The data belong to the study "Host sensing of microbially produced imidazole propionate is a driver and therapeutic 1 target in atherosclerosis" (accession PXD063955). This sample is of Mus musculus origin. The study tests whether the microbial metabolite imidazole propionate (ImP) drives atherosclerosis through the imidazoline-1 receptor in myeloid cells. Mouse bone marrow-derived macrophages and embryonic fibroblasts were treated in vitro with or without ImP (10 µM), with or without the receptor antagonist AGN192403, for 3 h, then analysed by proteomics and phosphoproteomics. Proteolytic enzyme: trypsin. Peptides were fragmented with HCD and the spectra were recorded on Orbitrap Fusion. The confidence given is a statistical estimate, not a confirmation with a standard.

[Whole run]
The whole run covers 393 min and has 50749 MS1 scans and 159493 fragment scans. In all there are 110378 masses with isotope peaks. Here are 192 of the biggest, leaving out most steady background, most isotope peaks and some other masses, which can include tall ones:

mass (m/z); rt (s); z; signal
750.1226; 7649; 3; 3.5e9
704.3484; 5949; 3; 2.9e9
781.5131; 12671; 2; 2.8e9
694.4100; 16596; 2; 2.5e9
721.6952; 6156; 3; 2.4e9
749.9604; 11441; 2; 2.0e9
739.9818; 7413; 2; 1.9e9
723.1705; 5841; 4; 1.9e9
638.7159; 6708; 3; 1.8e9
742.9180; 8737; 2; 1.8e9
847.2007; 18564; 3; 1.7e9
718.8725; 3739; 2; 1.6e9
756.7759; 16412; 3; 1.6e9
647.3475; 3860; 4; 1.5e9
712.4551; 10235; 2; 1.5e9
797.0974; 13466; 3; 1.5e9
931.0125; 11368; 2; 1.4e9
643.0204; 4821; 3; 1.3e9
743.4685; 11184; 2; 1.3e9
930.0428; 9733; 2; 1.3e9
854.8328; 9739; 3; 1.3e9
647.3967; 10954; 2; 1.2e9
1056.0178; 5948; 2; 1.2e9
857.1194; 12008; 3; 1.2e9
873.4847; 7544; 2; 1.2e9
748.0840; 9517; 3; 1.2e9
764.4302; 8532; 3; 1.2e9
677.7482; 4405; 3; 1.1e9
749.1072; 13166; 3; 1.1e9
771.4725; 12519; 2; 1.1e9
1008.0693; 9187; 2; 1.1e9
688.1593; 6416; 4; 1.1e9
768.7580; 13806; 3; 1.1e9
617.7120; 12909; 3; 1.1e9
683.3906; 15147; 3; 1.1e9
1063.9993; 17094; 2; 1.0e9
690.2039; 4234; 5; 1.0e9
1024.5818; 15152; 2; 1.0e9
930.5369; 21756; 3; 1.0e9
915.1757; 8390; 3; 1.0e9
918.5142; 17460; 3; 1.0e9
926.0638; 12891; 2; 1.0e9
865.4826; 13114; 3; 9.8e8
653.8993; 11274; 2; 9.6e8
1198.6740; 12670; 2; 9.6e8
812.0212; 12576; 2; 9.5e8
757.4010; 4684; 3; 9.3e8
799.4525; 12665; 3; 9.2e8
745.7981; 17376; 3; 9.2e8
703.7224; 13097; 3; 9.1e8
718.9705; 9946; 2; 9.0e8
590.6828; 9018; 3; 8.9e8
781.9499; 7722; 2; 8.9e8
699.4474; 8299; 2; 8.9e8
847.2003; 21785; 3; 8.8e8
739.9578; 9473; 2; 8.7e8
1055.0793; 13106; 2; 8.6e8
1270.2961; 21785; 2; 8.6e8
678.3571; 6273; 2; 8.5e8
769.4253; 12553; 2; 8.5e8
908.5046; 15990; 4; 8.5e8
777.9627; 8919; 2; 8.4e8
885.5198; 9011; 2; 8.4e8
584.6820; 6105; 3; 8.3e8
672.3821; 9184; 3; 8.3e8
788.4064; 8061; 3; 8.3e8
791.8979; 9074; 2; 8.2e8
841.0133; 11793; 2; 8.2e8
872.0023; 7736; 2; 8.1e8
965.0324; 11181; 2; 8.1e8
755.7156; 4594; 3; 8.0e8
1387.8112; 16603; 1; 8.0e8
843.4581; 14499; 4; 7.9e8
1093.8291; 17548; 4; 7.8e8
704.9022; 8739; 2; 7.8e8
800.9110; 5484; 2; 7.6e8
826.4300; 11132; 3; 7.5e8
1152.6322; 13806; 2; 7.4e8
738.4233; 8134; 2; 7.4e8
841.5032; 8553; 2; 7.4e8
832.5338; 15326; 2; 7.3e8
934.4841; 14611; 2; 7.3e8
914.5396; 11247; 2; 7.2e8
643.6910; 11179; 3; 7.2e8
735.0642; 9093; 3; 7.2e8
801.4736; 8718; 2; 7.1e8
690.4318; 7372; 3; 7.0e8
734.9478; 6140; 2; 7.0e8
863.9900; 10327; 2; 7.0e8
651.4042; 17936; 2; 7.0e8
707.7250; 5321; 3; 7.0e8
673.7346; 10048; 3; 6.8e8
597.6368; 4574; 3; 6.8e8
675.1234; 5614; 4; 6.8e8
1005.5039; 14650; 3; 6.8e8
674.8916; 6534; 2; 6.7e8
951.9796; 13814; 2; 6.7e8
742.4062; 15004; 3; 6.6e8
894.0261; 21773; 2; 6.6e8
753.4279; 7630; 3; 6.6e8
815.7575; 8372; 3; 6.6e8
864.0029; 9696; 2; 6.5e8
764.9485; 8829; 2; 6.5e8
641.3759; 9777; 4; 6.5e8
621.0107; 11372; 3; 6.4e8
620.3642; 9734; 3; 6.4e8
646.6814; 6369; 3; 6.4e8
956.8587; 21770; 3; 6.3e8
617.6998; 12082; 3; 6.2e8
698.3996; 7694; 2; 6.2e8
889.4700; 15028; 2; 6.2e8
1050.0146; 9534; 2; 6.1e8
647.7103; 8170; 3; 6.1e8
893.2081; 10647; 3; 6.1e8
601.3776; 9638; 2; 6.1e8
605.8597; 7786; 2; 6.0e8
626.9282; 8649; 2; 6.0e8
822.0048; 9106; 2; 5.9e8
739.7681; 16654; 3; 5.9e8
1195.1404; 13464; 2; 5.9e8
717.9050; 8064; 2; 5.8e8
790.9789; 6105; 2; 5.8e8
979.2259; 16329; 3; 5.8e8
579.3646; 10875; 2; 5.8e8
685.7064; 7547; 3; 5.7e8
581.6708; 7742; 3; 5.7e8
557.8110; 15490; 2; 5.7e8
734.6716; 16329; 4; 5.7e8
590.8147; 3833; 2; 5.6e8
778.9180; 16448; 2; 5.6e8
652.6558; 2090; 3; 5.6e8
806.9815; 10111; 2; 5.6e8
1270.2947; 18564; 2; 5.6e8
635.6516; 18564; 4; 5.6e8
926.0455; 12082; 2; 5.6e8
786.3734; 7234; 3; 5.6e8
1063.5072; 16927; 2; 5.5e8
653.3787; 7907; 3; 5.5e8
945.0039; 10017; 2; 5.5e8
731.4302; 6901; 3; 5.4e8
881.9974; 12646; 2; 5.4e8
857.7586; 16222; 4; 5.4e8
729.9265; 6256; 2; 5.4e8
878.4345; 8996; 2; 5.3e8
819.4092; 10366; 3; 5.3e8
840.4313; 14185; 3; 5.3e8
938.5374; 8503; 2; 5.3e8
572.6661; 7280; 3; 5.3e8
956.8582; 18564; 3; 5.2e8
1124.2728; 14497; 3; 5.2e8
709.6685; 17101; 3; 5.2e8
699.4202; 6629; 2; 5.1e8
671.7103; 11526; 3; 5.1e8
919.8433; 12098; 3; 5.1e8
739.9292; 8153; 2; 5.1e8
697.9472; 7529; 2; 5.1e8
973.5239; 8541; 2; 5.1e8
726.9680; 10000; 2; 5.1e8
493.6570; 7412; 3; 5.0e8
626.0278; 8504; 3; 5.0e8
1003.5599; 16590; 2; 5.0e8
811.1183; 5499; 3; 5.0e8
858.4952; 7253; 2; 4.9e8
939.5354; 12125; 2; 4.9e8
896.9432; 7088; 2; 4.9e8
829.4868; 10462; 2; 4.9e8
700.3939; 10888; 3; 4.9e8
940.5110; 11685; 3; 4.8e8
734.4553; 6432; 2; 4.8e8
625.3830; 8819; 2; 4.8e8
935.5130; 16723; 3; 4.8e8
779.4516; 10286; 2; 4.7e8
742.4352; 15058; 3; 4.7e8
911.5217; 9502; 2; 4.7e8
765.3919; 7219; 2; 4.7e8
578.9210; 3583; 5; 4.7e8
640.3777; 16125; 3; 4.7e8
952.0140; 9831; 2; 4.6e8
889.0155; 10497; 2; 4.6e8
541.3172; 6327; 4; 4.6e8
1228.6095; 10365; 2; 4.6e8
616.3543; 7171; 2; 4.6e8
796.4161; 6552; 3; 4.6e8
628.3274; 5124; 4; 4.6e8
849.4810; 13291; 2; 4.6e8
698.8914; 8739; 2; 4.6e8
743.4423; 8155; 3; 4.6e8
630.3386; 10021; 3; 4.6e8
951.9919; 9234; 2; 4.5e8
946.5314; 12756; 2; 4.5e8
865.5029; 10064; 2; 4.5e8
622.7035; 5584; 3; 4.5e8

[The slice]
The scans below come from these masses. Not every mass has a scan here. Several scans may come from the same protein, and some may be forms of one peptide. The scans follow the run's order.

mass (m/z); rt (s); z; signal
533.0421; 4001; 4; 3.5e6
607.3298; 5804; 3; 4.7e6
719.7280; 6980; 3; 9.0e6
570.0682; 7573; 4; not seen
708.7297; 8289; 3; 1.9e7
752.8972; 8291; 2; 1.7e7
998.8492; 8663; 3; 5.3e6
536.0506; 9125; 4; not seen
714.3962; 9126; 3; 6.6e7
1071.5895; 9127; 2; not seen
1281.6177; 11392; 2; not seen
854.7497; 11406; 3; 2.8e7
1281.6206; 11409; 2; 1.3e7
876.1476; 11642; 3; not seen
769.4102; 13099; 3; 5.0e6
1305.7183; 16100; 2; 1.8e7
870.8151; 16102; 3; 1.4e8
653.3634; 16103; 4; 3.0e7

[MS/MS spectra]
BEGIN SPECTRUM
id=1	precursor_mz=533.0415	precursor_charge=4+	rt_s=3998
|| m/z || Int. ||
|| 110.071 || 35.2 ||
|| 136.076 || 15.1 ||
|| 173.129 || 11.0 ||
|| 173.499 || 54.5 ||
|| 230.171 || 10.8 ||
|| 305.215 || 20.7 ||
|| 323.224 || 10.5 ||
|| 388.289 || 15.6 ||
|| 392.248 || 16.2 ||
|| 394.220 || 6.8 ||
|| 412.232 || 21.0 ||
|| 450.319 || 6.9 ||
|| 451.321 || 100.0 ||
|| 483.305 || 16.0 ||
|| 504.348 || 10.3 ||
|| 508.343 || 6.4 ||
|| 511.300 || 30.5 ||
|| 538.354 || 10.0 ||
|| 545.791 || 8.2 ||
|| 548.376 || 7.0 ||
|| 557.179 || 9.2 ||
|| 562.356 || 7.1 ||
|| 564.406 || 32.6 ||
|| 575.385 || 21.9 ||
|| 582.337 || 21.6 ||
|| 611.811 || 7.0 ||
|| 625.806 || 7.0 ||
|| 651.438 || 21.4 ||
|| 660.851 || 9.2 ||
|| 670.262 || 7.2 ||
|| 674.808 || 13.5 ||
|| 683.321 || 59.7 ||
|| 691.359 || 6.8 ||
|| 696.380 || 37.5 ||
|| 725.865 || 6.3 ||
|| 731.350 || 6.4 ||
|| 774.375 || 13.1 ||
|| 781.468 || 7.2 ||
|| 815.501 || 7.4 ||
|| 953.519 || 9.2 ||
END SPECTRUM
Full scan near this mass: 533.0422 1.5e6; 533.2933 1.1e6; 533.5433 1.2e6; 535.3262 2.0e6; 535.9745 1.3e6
Candidate: RAPSVANIGSHC[+57.0215]DLSLK[+304.2071]
Certainty: almost certain, 99%
Other possibilities: none in contention
From: Filamin-A (Flna, Q8BTM8)
Peak annotations:
m/z 110.071: immonium H
m/z 305.215: tag ion
m/z 394.220: b4-H2O+
m/z 412.232: b4+
m/z 451.321: y1+
m/z 483.305: a5+
m/z 511.300: b5+
m/z 545.791: b11++
m/z 564.406: y2+
m/z 582.337: b6+
m/z 625.806: b12++
m/z 651.438: y3+
m/z 660.851: y9++
m/z 674.808: b13-NH3++
m/z 683.321: b13++
m/z 696.380: b7+
m/z 731.350: b14-NH3++
m/z 774.375: b15-H2O++
m/z 953.519: b10+

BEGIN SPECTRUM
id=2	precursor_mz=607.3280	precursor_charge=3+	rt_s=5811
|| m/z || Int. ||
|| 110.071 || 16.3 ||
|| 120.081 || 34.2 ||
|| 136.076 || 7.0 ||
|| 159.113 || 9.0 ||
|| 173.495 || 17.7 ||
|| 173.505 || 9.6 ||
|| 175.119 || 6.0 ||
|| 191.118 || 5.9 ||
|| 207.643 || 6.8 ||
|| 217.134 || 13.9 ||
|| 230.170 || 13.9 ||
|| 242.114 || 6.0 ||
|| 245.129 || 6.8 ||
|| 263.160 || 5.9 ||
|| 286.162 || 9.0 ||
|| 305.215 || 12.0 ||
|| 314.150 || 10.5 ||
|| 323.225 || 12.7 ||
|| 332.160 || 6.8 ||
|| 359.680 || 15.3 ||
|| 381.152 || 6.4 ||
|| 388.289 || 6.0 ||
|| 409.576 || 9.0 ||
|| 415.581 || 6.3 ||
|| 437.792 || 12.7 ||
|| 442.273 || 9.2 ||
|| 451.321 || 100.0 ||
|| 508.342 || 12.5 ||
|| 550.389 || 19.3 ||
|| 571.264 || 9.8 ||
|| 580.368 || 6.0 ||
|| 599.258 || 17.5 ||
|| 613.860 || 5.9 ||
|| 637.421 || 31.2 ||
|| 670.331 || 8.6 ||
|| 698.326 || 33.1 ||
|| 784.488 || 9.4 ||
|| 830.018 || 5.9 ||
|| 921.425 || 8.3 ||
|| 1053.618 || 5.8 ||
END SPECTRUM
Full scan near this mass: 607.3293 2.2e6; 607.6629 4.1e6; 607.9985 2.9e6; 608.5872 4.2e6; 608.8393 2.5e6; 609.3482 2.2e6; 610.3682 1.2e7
Candidate: FADQHVPGSPFSVK[+304.2071]
Certainty: highly likely, 90%
Other possibilities: none in contention
From: Filamin-A (Flna, Q8BTM8)
Peak annotations:
m/z 110.071: immonium H
m/z 120.081: immonium F
m/z 191.118: a2+
m/z 217.134: int(PF-CO)
m/z 242.114: int(PGS)
m/z 245.129: int(PF)
m/z 305.215: tag ion
m/z 314.150: int(SPF-H2O)
m/z 332.160: int(SPF)
m/z 381.152: int(DQH)
m/z 451.321: y1+
m/z 550.389: y2+
m/z 571.264: a5+
m/z 599.258: b5+
m/z 637.421: y3+
m/z 670.331: a6+
m/z 698.326: b6+
m/z 784.488: y4+
m/z 921.425: b9-H2O+

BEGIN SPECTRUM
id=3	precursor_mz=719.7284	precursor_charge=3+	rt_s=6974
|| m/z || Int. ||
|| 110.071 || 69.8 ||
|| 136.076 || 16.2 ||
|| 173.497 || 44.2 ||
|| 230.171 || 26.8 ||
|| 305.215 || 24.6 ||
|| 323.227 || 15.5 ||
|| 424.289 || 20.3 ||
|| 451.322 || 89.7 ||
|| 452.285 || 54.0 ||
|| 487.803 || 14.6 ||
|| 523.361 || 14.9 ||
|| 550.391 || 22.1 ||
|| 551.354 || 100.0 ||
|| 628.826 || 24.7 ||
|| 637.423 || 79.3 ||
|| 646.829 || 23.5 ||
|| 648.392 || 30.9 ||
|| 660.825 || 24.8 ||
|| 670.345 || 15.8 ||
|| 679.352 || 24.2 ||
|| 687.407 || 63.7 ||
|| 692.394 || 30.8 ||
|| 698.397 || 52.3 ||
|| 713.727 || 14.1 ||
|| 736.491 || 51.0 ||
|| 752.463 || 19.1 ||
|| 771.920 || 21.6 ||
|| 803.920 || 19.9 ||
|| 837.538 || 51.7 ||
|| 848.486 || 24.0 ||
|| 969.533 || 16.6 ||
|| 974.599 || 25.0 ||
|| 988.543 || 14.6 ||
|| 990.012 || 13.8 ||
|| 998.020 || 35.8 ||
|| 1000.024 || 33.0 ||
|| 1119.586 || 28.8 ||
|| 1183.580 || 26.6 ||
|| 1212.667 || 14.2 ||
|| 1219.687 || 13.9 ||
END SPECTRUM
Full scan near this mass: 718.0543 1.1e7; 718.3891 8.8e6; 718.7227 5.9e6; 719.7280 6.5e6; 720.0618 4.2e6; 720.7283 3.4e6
Candidate: [+304.2071]-FVPAEM[+15.9949]GMHTVSVK[+304.2071]
Certainty: about even, 60%
Other possibilities: [+304.2071]-FVPAEMGM[+15.9949]HTVSVK[+304.2071] - about even, 40%
From: Filamin-A (Flna, Q8BTM8)
Peak annotations for the leading candidate:
m/z 110.071: immonium H
m/z 305.215: tag ion
m/z 424.289: a1+
m/z 451.322: y1+
m/z 452.285: b1+
m/z 487.803: y6++
m/z 523.361: a2+
m/z 550.391: y2+
m/z 551.354: b2+
m/z 637.423: y3+
m/z 660.825: b9++
m/z 698.397: precursor-CH4SO+++
m/z 713.727: precursor-H2O+++
m/z 736.491: y4+
m/z 771.920: y12-CH4SO++
m/z 803.920: y12++
m/z 837.538: y5+
m/z 848.486: b5+
m/z 974.599: y6+
m/z 988.543: b7-CH4SO+
m/z 1119.586: b8-CH4SO+
m/z 1183.580: b8+

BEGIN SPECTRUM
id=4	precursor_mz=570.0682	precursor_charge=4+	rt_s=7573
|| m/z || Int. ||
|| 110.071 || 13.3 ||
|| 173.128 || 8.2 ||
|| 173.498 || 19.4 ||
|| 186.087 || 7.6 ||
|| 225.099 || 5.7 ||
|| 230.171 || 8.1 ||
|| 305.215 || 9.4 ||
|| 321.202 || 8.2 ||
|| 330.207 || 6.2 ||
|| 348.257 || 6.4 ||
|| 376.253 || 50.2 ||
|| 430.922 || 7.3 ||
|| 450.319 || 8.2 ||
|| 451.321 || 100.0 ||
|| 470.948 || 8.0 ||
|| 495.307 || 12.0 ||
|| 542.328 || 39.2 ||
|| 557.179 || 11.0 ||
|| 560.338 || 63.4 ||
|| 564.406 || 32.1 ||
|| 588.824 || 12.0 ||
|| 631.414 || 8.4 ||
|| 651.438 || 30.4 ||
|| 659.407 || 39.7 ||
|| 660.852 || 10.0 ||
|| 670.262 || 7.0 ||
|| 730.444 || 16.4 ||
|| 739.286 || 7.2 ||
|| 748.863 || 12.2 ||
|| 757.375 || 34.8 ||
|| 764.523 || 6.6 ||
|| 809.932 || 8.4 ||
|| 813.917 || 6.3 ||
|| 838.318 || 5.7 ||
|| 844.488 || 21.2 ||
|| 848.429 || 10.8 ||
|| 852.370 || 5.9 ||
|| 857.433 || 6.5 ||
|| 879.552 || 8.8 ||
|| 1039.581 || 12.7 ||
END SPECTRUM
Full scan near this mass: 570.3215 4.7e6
Compared with scan 1, this peptide measures about 148.11 Da heavier. Recurring here: that scan's y1+, y2+, y3+ and y9++. Moved by the same mass, divided by the ion's charge: that scan's b4+ to 560.338 (b3+ here), b5+ to 659.407 (b4+ here), b6+ to 730.444 (b5+ here), b7+ to 844.488 (b6+ here), b13++ to 757.375 (b12++ here).
Candidate: [+304.2071]-APSVANIGSHC[+57.0215]DLSLK[+304.2071]
Certainty: almost certain, 99%
Other possibilities: none in contention
From: Filamin-A (Flna, Q8BTM8)
Peak annotations:
m/z 110.071: immonium H
m/z 186.087: int(AN)
m/z 225.099: int(SH)
m/z 305.215: tag ion
m/z 348.257: a1+
m/z 376.253: b1+
m/z 451.321: y1+
m/z 542.328: b3-H2O+
m/z 560.338: b3+
m/z 564.406: y2+
m/z 588.824: y7++
m/z 631.414: a4+
m/z 651.438: y3+
m/z 659.407: b4+
m/z 660.852: y9++
m/z 730.444: b5+
m/z 748.863: b12-NH3++
m/z 757.375: b12++
m/z 764.523: y4+
m/z 809.932: y12++
m/z 813.917: b13++
m/z 844.488: b6+
m/z 848.429: b14-H2O++
m/z 857.433: b14++
m/z 879.552: y5+
m/z 1039.581: y6+

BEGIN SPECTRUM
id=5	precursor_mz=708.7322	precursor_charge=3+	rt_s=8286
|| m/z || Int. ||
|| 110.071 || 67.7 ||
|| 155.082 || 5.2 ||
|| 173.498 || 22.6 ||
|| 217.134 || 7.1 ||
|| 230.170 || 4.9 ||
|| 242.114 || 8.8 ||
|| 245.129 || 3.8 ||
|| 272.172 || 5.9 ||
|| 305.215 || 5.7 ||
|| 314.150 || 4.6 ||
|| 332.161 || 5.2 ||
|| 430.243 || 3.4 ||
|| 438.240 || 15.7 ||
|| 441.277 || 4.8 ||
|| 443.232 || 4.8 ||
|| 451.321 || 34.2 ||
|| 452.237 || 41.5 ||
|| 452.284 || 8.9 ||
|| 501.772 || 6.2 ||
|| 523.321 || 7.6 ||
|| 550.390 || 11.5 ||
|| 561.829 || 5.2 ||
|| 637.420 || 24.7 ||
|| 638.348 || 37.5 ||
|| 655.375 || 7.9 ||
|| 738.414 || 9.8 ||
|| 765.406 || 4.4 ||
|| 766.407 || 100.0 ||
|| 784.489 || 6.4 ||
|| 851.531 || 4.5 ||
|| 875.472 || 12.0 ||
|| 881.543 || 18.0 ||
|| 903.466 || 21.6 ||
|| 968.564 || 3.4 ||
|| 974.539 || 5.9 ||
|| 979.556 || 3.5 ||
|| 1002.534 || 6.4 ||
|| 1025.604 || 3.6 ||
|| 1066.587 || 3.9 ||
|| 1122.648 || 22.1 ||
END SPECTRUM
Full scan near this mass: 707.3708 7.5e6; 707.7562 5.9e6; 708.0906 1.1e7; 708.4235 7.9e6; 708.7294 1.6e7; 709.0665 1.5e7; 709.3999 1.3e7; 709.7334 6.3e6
Compared with scan 2, this peptide measures about 304.21 Da heavier. Recurring here: scan 2's y1+, y2+, y3+ and y4+. Moved by the same mass: scan 2's b5+ to 903.466, b6+ to 1002.534.
Candidate: [+304.2071]-FADQHVPGSPFSVK[+304.2071]
Certainty: almost certain, 99%
Other possibilities: none in contention
From: Filamin-A (Flna, Q8BTM8)
Peak annotations:
m/z 110.071: immonium H
m/z 155.082: int(PG)
m/z 217.134: int(PF-CO)
m/z 242.114: int(PGS)
m/z 245.129: int(PF)
m/z 305.215: tag ion
m/z 314.150: int(SPF-H2O)
m/z 332.161: int(SPF)
m/z 441.277: y5++
m/z 443.232: b5-H2O++
m/z 451.321: y1+
m/z 452.237: b5++
m/z 452.284: b1+
m/z 501.772: b6++
m/z 523.321: b2+
m/z 550.390: y2+
m/z 561.829: y8++
m/z 637.420: y3+
m/z 638.348: b3+
m/z 738.414: a4+
m/z 766.407: b4+
m/z 784.489: y4+
m/z 875.472: a5+
m/z 881.543: y5+
m/z 903.466: b5+
m/z 974.539: a6+
m/z 1002.534: b6+
m/z 1025.604: y7+
m/z 1122.648: y8+

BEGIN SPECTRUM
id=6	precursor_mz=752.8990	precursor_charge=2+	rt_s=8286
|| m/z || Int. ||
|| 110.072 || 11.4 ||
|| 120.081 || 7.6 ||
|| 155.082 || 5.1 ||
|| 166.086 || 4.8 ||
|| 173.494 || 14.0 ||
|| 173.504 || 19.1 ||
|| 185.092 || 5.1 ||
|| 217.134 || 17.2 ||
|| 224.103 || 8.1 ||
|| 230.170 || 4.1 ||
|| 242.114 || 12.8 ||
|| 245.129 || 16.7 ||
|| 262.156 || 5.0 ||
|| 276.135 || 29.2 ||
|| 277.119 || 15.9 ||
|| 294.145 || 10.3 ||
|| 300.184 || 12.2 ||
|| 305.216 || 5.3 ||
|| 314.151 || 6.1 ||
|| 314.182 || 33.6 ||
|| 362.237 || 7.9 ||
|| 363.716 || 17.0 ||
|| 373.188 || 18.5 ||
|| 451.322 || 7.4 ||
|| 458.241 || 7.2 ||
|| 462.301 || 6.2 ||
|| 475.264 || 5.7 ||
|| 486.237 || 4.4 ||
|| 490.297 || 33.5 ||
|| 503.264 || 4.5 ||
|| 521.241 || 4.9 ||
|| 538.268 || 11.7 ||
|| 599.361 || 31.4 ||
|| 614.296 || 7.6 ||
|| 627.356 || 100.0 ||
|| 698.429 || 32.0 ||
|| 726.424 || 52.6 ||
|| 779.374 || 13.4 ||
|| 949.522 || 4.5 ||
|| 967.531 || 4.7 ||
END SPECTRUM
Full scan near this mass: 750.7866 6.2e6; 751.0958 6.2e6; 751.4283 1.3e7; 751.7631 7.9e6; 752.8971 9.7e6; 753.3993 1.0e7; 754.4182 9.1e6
Candidate: [+304.2071]-GQHVPGSPFQF
Certainty: almost certain, 99%
Other possibilities: none in contention
From: Filamin-A (Flna, Q8BTM8) (or a close relative)
Peak annotations:
m/z 110.072: immonium H
m/z 120.081: immonium F
m/z 155.082: int(PG)
m/z 166.086: y1+
m/z 185.092: int(SP)
m/z 217.134: int(PF-CO)
m/z 224.103: int(PGS-H2O)
m/z 242.114: int(PGS)
m/z 245.129: int(PF)
m/z 276.135: y2-H2O+
m/z 277.119: y2-NH3+
m/z 294.145: y2+
m/z 305.216: tag ion
m/z 362.237: b1+
m/z 373.188: int(PFQ)
m/z 462.301: a2+
m/z 475.264: b7-H2O++
m/z 486.237: int(PGSPF)
m/z 490.297: b2+
m/z 521.241: y4-NH3+
m/z 538.268: y4+
m/z 599.361: a3+
m/z 614.296: int(PGSPFQ)
m/z 627.356: b3+
m/z 698.429: a4+
m/z 726.424: b4+
m/z 779.374: y7+
m/z 949.522: b7-H2O+
m/z 967.531: b7+

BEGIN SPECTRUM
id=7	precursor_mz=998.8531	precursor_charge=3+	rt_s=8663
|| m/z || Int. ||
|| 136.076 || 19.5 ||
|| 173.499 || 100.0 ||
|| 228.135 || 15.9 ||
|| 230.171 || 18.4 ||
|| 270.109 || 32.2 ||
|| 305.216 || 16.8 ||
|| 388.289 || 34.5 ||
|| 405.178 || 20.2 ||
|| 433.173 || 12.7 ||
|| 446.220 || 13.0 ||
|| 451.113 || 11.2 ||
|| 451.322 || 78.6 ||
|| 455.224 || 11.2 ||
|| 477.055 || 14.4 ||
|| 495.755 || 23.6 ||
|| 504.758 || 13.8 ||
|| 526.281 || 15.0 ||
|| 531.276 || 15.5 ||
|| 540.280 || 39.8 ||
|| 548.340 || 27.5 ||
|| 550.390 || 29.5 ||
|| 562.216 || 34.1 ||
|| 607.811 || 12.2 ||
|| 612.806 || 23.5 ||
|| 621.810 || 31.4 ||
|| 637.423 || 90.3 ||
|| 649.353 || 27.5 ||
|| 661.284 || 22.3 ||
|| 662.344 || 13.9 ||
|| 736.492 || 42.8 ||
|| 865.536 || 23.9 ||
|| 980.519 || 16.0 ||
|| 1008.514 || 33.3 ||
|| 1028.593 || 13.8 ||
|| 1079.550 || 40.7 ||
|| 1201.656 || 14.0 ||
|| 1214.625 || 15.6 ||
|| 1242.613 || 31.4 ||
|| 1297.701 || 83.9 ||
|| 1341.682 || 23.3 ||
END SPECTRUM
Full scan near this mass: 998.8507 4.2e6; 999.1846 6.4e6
Candidate: K[+304.2071]DGSC[+57.0215]GVAYVVQEPGDYEVSVK[+304.2071]
Certainty: highly likely, 90%
Other possibilities: [+304.2071]-KDGSC[+57.0215]GVAYVVQEPGDYEVSVK[+304.2071] - less likely, 5%
From: Filamin-A (Flna, Q8BTM8)
Peak annotations for the leading candidate:
m/z 136.076: immonium Y
m/z 228.135: int(VQ)
m/z 270.109: int(PGD)
m/z 305.216: tag ion
m/z 433.173: int(PGDY)
m/z 446.220: b6-H2O++
m/z 451.322: y1+
m/z 455.224: b6++
m/z 495.755: b7-H2O++
m/z 504.758: b7++
m/z 531.276: b8-H2O++
m/z 540.280: b8++
m/z 548.340: b2+
m/z 550.390: y2+
m/z 562.216: int(PGDYE)
m/z 612.806: b9-H2O++
m/z 621.810: b9++
m/z 637.423: y3+
m/z 649.353: y9++
m/z 661.284: int(PGDYEV)
m/z 662.344: b10-H2O++
m/z 736.492: y4+
m/z 865.536: y5+
m/z 980.519: a7+
m/z 1008.514: b7+
m/z 1028.593: y6+
m/z 1079.550: b8+
m/z 1214.625: a9+
m/z 1242.613: b9+
m/z 1297.701: y9+
m/z 1341.682: b10+

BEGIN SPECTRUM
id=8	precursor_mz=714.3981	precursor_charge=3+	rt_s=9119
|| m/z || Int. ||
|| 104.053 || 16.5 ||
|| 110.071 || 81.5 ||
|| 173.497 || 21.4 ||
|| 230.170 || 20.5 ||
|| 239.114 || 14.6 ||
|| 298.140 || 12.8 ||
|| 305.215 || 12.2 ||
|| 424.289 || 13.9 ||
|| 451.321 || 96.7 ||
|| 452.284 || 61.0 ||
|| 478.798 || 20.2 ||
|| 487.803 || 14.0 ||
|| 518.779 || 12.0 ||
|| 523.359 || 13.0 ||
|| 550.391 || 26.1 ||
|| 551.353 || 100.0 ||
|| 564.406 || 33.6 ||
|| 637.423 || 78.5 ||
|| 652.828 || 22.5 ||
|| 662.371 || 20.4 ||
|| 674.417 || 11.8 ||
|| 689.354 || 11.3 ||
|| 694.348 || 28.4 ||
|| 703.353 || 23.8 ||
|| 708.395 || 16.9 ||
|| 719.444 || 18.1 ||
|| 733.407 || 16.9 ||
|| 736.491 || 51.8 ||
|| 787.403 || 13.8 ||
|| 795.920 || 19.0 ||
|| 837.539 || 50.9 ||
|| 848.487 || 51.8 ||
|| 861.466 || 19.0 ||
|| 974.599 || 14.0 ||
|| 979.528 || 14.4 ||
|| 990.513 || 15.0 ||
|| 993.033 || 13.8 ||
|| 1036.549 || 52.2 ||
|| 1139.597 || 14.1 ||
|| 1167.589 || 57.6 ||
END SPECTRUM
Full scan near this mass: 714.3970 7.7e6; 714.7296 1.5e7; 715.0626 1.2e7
Candidate: [+304.2071]-FVPAEMGMHTVSVK[+304.2071]
Certainty: almost certain, 99%
Other possibilities: none in contention
From: Filamin-A (Flna, Q8BTM8)
Peak annotations:
m/z 104.053: immonium M
m/z 110.071: immonium H
m/z 239.114: int(HT)
m/z 298.140: int(PAE)
m/z 305.215: tag ion
m/z 424.289: a1+
m/z 451.321: y1+
m/z 452.284: b1+
m/z 478.798: y6-H2O++
m/z 487.803: y6++
m/z 523.359: a2+
m/z 550.391: y2+
m/z 551.353: b2+
m/z 637.423: y3+
m/z 652.828: b9++
m/z 694.348: b10-H2O++
m/z 703.353: b10++
m/z 708.395: precursor-H2O+++
m/z 719.444: b4+
m/z 736.491: y4+
m/z 787.403: b12-H2O++
m/z 795.920: y12++
m/z 837.539: y5+
m/z 848.487: b5+
m/z 974.599: y6+
m/z 979.528: b6+
m/z 1036.549: b7+
m/z 1139.597: a8+
m/z 1167.589: b8+

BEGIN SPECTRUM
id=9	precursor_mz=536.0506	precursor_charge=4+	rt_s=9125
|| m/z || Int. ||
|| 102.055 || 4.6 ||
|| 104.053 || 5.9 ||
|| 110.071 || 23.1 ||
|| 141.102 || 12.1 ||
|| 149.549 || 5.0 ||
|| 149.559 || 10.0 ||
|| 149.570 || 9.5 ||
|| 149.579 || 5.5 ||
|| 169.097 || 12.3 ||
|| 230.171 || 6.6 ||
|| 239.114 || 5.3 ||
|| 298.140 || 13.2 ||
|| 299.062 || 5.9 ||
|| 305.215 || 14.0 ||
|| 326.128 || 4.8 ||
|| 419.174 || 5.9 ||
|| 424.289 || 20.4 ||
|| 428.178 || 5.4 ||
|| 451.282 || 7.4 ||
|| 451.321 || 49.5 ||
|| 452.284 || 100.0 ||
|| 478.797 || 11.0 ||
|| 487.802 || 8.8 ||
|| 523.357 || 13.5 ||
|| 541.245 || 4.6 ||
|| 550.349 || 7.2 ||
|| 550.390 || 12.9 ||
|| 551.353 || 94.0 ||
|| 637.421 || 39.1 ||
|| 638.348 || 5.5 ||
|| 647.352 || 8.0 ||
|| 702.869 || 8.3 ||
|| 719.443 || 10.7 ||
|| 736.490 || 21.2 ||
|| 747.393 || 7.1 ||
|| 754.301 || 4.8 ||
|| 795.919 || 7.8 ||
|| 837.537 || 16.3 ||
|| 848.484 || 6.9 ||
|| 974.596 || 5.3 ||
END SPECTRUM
The same neutral mass as scan 8, in a different charge state and at about the same time. Recurring here: scan 8's y1+, y2+, y3+, y4+, y5+, y6+, y6++ and y12++.
Candidate: [+304.2071]-FVPAEMGMHTVSVK[+304.2071]
Certainty: almost certain, 99%
Other possibilities: none in contention
From: Filamin-A (Flna, Q8BTM8)
Peak annotations:
m/z 102.055: immonium E
m/z 104.053: immonium M
m/z 110.071: immonium H
m/z 141.102: int(PA-CO)
m/z 169.097: int(PA)
m/z 239.114: int(HT)
m/z 298.140: int(PAE)
m/z 305.215: tag ion
m/z 326.128: int(GMH)
m/z 424.289: a1+
m/z 451.321: y1+
m/z 452.284: b1+
m/z 478.797: y6-H2O++
m/z 487.802: y6++
m/z 523.357: a2+
m/z 550.390: y2+
m/z 551.353: b2+
m/z 637.421: y3+
m/z 638.348: y9-H2O++
m/z 647.352: y9++
m/z 702.869: y10-H2O++
m/z 719.443: b4+
m/z 736.490: y4+
m/z 747.393: y11++
m/z 795.919: y12++
m/z 837.537: y5+
m/z 848.484: b5+
m/z 974.596: y6+

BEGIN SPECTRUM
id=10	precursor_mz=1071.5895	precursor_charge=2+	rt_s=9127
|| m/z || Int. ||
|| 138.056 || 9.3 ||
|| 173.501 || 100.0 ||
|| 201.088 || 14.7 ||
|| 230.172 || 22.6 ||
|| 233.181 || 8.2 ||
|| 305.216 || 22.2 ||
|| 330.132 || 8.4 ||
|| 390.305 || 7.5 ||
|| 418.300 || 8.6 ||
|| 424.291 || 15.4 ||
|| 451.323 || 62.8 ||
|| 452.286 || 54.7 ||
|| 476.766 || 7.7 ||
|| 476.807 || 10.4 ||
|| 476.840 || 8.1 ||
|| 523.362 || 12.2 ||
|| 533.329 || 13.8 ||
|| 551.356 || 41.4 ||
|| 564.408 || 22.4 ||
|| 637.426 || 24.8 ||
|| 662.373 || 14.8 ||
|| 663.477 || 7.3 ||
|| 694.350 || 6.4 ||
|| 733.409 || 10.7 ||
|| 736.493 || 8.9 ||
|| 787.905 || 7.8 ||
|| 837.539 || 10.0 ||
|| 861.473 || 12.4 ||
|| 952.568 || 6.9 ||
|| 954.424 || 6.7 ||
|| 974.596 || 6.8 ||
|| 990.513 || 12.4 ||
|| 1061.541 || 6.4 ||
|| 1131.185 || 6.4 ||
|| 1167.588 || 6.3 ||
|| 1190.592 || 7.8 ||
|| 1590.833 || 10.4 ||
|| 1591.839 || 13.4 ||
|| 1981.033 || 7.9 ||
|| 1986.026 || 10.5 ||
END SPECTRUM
Candidate: [+304.2071]-FVPAEMGMHTVSVK[+304.2071] selected as M+1
Certainty: almost certain, 99%
Other possibilities: none in contention
From: Filamin-A (Flna, Q8BTM8)
Peak annotations:
m/z 305.216: tag ion
m/z 424.291: a1+
m/z 451.323: y1+
m/z 452.286: b1+
m/z 523.362: a2+
m/z 551.356: b2+
m/z 637.426: y3+
m/z 694.350: b10-H2O++
m/z 736.493: y4+
m/z 837.539: y5+
m/z 974.596: y6+
m/z 1167.588: b8+
m/z 1590.833: y12+
m/z 1591.839: y12+ isotope

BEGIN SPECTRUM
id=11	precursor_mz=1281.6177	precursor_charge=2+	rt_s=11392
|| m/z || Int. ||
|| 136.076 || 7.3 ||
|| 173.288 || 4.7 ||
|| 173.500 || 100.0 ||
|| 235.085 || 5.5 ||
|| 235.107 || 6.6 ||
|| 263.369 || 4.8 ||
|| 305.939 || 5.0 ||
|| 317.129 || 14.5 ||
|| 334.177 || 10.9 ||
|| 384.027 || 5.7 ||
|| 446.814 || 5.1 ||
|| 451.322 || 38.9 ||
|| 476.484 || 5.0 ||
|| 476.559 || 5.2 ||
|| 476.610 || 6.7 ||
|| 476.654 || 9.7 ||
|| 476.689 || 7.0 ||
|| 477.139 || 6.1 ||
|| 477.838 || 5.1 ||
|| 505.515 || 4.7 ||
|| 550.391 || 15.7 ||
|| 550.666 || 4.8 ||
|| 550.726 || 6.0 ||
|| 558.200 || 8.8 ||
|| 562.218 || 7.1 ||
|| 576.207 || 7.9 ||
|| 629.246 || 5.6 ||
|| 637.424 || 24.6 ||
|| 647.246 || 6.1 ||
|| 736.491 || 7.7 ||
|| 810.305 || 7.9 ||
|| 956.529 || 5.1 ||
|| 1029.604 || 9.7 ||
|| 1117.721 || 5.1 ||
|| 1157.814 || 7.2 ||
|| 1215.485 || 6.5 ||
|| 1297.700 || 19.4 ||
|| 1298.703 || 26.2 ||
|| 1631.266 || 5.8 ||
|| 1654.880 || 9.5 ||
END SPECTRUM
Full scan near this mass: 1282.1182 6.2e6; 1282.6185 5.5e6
Against scan 7, the neutral mass is about 432.32 Da lighter. Shared peaks include scan 7's y1+, y2+, y3+, y4+ and y9+. Moved by the same mass: that scan's b7+ to 576.207 (b6+ here), b8+ to 647.246 (b7+ here), b9+ to 810.305 (b8+ here).
Candidate: DGSC[+57.0215]GVAYVVQEPGDYEVSVK[+304.2071]
Certainty: highly likely, 90%
Other possibilities: none in contention
From: Filamin-A (Flna, Q8BTM8)
Peak annotations:
m/z 136.076: immonium Y
m/z 317.129: int(C[+57.0215]GV)
m/z 334.177: int(VAY)
m/z 451.322: y1+
m/z 477.139: b5+
m/z 550.391: y2+
m/z 558.200: b6-H2O+
m/z 562.218: int(PGDYE)
m/z 576.207: b6+
m/z 629.246: b7-H2O+
m/z 637.424: y3+
m/z 647.246: b7+
m/z 736.491: y4+
m/z 810.305: b8+
m/z 1297.700: y9+
m/z 1298.703: y9+ isotope

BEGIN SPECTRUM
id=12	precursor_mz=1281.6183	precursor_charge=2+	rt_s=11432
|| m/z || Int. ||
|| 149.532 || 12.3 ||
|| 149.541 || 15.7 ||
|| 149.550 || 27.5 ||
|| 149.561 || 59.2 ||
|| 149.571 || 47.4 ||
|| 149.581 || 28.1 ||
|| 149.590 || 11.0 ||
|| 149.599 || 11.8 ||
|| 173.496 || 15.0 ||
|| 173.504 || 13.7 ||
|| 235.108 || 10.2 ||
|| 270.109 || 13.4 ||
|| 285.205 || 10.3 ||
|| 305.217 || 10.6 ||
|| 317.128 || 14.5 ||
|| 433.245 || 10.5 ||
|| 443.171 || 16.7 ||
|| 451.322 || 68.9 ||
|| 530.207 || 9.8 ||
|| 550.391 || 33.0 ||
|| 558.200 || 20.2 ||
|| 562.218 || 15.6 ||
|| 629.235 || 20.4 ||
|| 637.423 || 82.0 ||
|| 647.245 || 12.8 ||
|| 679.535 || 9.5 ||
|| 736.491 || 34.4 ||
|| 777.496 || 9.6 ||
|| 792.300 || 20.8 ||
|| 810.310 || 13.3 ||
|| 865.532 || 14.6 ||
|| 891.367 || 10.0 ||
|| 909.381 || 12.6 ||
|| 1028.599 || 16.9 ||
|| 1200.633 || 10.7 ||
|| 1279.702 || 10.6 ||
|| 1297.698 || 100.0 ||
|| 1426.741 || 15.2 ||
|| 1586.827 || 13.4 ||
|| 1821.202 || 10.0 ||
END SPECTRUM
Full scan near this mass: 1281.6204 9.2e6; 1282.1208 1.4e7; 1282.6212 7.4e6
The same precursor as scan 11. Shared peaks include that scan's b7+, b8+, y1+, y2+, y3+, y4+ and y9+.
Candidate: DGSC[+57.0215]GVAYVVQEPGDYEVSVK[+304.2071]
Certainty: almost certain, 99%
Other possibilities: none in contention
From: Filamin-A (Flna, Q8BTM8)
Peak annotations:
m/z 235.108: int(AY)
m/z 270.109: int(PGD)
m/z 305.217: tag ion
m/z 317.128: int(C[+57.0215]GV)
m/z 433.245: int(VAYV)
m/z 451.322: y1+
m/z 550.391: y2+
m/z 558.200: b6-H2O+
m/z 562.218: int(PGDYE)
m/z 629.235: b7-H2O+
m/z 637.423: y3+
m/z 647.245: b7+
m/z 736.491: y4+
m/z 792.300: b8-H2O+
m/z 810.310: b8+
m/z 865.532: y5+
m/z 891.367: b9-H2O+
m/z 909.381: b9+
m/z 1028.599: y6+
m/z 1297.698: y9+
m/z 1426.741: y10+

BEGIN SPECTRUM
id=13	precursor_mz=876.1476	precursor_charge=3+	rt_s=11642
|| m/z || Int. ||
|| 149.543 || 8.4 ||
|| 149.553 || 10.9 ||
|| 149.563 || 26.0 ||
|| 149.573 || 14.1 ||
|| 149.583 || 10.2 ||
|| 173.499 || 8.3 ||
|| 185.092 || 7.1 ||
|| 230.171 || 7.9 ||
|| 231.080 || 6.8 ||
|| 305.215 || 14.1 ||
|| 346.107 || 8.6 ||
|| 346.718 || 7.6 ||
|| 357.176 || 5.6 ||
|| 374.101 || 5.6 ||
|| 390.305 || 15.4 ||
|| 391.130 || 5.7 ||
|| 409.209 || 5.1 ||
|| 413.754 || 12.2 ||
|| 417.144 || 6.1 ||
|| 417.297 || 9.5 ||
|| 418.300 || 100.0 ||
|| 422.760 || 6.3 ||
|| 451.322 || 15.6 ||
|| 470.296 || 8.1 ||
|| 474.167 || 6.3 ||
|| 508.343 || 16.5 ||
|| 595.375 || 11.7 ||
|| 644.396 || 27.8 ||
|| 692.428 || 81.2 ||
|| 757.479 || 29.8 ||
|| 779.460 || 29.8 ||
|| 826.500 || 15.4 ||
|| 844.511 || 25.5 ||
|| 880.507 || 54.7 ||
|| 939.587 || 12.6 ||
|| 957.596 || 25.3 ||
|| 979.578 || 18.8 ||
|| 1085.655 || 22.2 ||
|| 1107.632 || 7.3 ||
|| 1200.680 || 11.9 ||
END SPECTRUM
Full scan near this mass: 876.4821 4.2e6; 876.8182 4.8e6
Candidate: [+304.2071]-IPEISIQDM[+15.9949]TAQVTSPSGK[+304.2071]
Certainty: almost certain, 99%
Other possibilities: none in contention
From: Filamin-A (Flna, Q8BTM8)
Peak annotations:
m/z 185.092: int(SP)
m/z 305.215: tag ion
m/z 346.718: y4++
m/z 357.176: int(IQD)
m/z 390.305: a1+
m/z 391.130: int(QDM[+15.9949])
m/z 418.300: b1+
m/z 451.322: y1+
m/z 508.343: y2+
m/z 595.375: y3+
m/z 644.396: b3+
m/z 692.428: y4+
m/z 757.479: b4+
m/z 779.460: y5+
m/z 826.500: b5-H2O+
m/z 844.511: b5+
m/z 880.507: y6+
m/z 939.587: b6-H2O+
m/z 957.596: b6+
m/z 979.578: y7+
m/z 1085.655: b7+
m/z 1107.632: y8+
m/z 1200.680: b8+

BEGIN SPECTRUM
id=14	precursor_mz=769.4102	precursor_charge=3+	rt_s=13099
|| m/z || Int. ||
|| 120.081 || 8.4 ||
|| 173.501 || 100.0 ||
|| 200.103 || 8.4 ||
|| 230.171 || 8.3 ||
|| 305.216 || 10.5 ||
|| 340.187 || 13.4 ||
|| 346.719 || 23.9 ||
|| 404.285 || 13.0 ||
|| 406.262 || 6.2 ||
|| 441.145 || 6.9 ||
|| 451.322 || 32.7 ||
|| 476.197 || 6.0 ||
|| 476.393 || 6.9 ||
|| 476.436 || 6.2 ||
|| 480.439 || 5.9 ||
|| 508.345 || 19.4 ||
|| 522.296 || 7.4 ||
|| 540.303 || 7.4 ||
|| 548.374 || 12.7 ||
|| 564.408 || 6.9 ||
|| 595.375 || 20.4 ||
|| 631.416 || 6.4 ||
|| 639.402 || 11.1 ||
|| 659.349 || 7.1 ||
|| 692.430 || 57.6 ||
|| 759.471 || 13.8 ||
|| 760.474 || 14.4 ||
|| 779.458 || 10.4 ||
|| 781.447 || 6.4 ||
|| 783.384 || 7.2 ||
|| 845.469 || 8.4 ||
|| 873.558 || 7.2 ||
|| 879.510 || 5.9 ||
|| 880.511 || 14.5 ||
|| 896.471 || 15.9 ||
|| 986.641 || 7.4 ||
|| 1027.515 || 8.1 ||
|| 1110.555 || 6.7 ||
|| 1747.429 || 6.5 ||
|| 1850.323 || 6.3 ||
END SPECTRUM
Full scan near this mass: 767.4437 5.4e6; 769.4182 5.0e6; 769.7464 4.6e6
Compared with scan 13, the neutral mass is about 320.21 Da lighter. Recurring here: scan 13's y1+, y2+, y3+, y4+, y4++, y5+ and y6+.
Candidate: IPEISIQDMTAQVTSPSGK[+304.2071]
Certainty: almost certain, 99%
Other possibilities: none in contention
From: Filamin-A (Flna, Q8BTM8)
Peak annotations:
m/z 200.103: int(AQ)
m/z 305.216: tag ion
m/z 340.187: b3+
m/z 346.719: y4++
m/z 451.322: y1+
m/z 508.345: y2+
m/z 522.296: b5-H2O+
m/z 540.303: b5+
m/z 595.375: y3+
m/z 692.430: y4+
m/z 779.458: y5+
m/z 781.447: b7+
m/z 880.511: y6+
m/z 896.471: b8+
m/z 1027.515: b9+
m/z 1110.555: b10-H2O+

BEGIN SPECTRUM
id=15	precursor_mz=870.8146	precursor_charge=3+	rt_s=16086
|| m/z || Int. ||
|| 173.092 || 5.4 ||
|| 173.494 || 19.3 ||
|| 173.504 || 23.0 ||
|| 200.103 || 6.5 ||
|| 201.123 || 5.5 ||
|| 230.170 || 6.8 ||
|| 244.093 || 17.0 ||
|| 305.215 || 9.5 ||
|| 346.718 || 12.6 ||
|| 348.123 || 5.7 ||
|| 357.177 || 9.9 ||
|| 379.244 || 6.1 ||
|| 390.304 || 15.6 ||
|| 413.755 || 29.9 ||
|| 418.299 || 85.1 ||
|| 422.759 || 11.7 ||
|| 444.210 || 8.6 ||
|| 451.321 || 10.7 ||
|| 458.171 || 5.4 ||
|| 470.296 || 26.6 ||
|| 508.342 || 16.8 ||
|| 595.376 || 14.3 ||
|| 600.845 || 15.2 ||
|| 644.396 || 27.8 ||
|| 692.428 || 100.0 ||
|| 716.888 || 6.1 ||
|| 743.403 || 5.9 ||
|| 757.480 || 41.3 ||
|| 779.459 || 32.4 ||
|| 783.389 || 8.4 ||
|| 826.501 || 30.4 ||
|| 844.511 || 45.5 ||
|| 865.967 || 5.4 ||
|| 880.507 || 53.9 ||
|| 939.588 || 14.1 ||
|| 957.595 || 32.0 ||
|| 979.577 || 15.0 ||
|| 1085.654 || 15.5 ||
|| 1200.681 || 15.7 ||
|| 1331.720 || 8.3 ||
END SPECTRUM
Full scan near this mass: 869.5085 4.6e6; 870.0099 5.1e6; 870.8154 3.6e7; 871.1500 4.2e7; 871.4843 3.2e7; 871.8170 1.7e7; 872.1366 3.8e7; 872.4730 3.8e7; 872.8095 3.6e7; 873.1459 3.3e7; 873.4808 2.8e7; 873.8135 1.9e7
Relative to scan 14, the neutral mass is about 304.21 Da heavier. Shared peaks include scan 14's y1+, y2+, y3+, y4+, y4++, y5+ and y6+. Moved by the same mass: scan 14's b3+ to 644.396, b5+ to 844.511, b7+ to 1085.654, b8+ to 1200.681, b9+ to 1331.720.
Candidate: [+304.2071]-IPEISIQDMTAQVTSPSGK[+304.2071]
Certainty: almost certain, 99%
Other possibilities: none in contention
From: Filamin-A (Flna, Q8BTM8)
Peak annotations:
m/z 173.092: int(TA)
m/z 200.103: int(AQ)
m/z 201.123: int(IS)
m/z 244.093: int(QD)
m/z 305.215: tag ion
m/z 346.718: y4++
m/z 348.123: int(DMT)
m/z 357.177: int(IQD)
m/z 390.304: a1+
m/z 418.299: b1+
m/z 444.210: int(SIQD)
m/z 451.321: y1+
m/z 508.342: y2+
m/z 595.376: y3+
m/z 644.396: b3+
m/z 692.428: y4+
m/z 757.480: b4+
m/z 779.459: y5+
m/z 826.501: b5-H2O+
m/z 844.511: b5+
m/z 880.507: y6+
m/z 939.588: b6-H2O+
m/z 957.595: b6+
m/z 979.577: y7+
m/z 1085.654: b7+
m/z 1200.681: b8+
m/z 1331.720: b9+

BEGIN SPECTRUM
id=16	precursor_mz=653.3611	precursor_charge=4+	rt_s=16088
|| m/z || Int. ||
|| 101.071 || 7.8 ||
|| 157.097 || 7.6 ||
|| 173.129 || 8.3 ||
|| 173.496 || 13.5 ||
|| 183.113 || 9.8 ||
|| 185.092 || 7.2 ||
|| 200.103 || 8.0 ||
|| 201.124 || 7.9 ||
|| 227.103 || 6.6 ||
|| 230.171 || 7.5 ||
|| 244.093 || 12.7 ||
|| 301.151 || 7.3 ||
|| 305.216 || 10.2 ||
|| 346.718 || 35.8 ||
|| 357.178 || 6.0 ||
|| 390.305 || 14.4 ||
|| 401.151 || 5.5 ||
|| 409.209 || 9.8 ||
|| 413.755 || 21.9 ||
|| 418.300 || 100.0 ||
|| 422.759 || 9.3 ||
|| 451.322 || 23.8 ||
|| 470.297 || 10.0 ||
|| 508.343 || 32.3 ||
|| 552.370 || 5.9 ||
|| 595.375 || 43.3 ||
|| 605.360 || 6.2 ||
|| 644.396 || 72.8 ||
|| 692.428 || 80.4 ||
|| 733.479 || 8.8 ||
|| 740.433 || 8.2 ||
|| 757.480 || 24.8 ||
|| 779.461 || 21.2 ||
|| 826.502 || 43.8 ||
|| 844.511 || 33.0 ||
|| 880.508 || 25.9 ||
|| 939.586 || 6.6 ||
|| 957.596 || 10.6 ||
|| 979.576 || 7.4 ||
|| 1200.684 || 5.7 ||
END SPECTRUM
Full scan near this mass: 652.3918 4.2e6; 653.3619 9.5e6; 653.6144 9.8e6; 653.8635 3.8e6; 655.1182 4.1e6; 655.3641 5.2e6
Same neutral mass as scan 15, in a different charge state and at about the same time. Shared peaks include scan 15's y1+, y2+, y3+, y4+, y4++, y5+, y6+ and y7+.
Candidate: [+304.2071]-IPEISIQDMTAQVTSPSGK[+304.2071]
Certainty: almost certain, 99%
Other possibilities: none in contention
From: Filamin-A (Flna, Q8BTM8)
Peak annotations:
m/z 101.071: immonium Q
m/z 157.097: int(SP-CO)
m/z 173.129: int(IS-CO)
m/z 183.113: int(IS-H2O)
m/z 185.092: int(SP)
m/z 200.103: int(AQ)
m/z 201.124: int(IS)
m/z 227.103: int(PE)
m/z 244.093: int(QD)
m/z 301.151: int(TAQ)
m/z 305.216: tag ion
m/z 346.718: y4++
m/z 357.178: int(IQD)
m/z 390.305: a1+
m/z 418.300: b1+
m/z 451.322: y1+
m/z 508.343: y2+
m/z 595.375: y3+
m/z 644.396: b3+
m/z 692.428: y4+
m/z 757.480: b4+
m/z 779.461: y5+
m/z 826.502: b5-H2O+
m/z 844.511: b5+
m/z 880.508: y6+
m/z 939.586: b6-H2O+
m/z 957.596: b6+
m/z 979.576: y7+
m/z 1200.684: b8+

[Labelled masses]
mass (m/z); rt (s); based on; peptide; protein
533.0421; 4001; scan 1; RAPSVANIGSHC[+57.0215]DLSLK[+304.2071]; Flna
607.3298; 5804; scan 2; FADQHVPGSPFSVK[+304.2071]; Flna
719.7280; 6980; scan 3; [+304.2071]-FVPAEM[+15.9949]GMHTVSVK[+304.2071] (site uncertain); Flna
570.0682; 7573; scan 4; [+304.2071]-APSVANIGSHC[+57.0215]DLSLK[+304.2071]; Flna
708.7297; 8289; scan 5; [+304.2071]-FADQHVPGSPFSVK[+304.2071]; Flna
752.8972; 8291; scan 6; [+304.2071]-GQHVPGSPFQF; Flna (or a close relative)
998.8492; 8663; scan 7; K[+304.2071]DGSC[+57.0215]GVAYVVQEPGDYEVSVK[+304.2071] (site uncertain); Flna
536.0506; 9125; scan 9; [+304.2071]-FVPAEMGMHTVSVK[+304.2071]; Flna
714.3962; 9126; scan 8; [+304.2071]-FVPAEMGMHTVSVK[+304.2071]; Flna
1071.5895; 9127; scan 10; [+304.2071]-FVPAEMGMHTVSVK[+304.2071] selected as M+1; Flna
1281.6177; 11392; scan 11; DGSC[+57.0215]GVAYVVQEPGDYEVSVK[+304.2071]; Flna
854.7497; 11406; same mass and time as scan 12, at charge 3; DGSC[+57.0215]GVAYVVQEPGDYEVSVK[+304.2071]; Flna
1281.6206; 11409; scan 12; DGSC[+57.0215]GVAYVVQEPGDYEVSVK[+304.2071]; Flna
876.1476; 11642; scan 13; [+304.2071]-IPEISIQDM[+15.9949]TAQVTSPSGK[+304.2071]; Flna
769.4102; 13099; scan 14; IPEISIQDMTAQVTSPSGK[+304.2071]; Flna
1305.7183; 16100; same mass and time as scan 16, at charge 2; [+304.2071]-IPEISIQDMTAQVTSPSGK[+304.2071]; Flna
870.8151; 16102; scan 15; [+304.2071]-IPEISIQDMTAQVTSPSGK[+304.2071]; Flna
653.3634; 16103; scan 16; [+304.2071]-IPEISIQDMTAQVTSPSGK[+304.2071]; Flna

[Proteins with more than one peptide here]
- Scans 1, 2, 3, 4, 5, 6, 7, 8, 9, 10, 11, 12, 13, 14, 15 and 16: 8 peptides of Filamin-A (Flna, Q8BTM8). These scans cover residues 2120-2133, 2149-2184, 2202-2215, 2218-2228 and 2289-2310 of its 2647 residues. 1 of the peptides could also come from a close relative.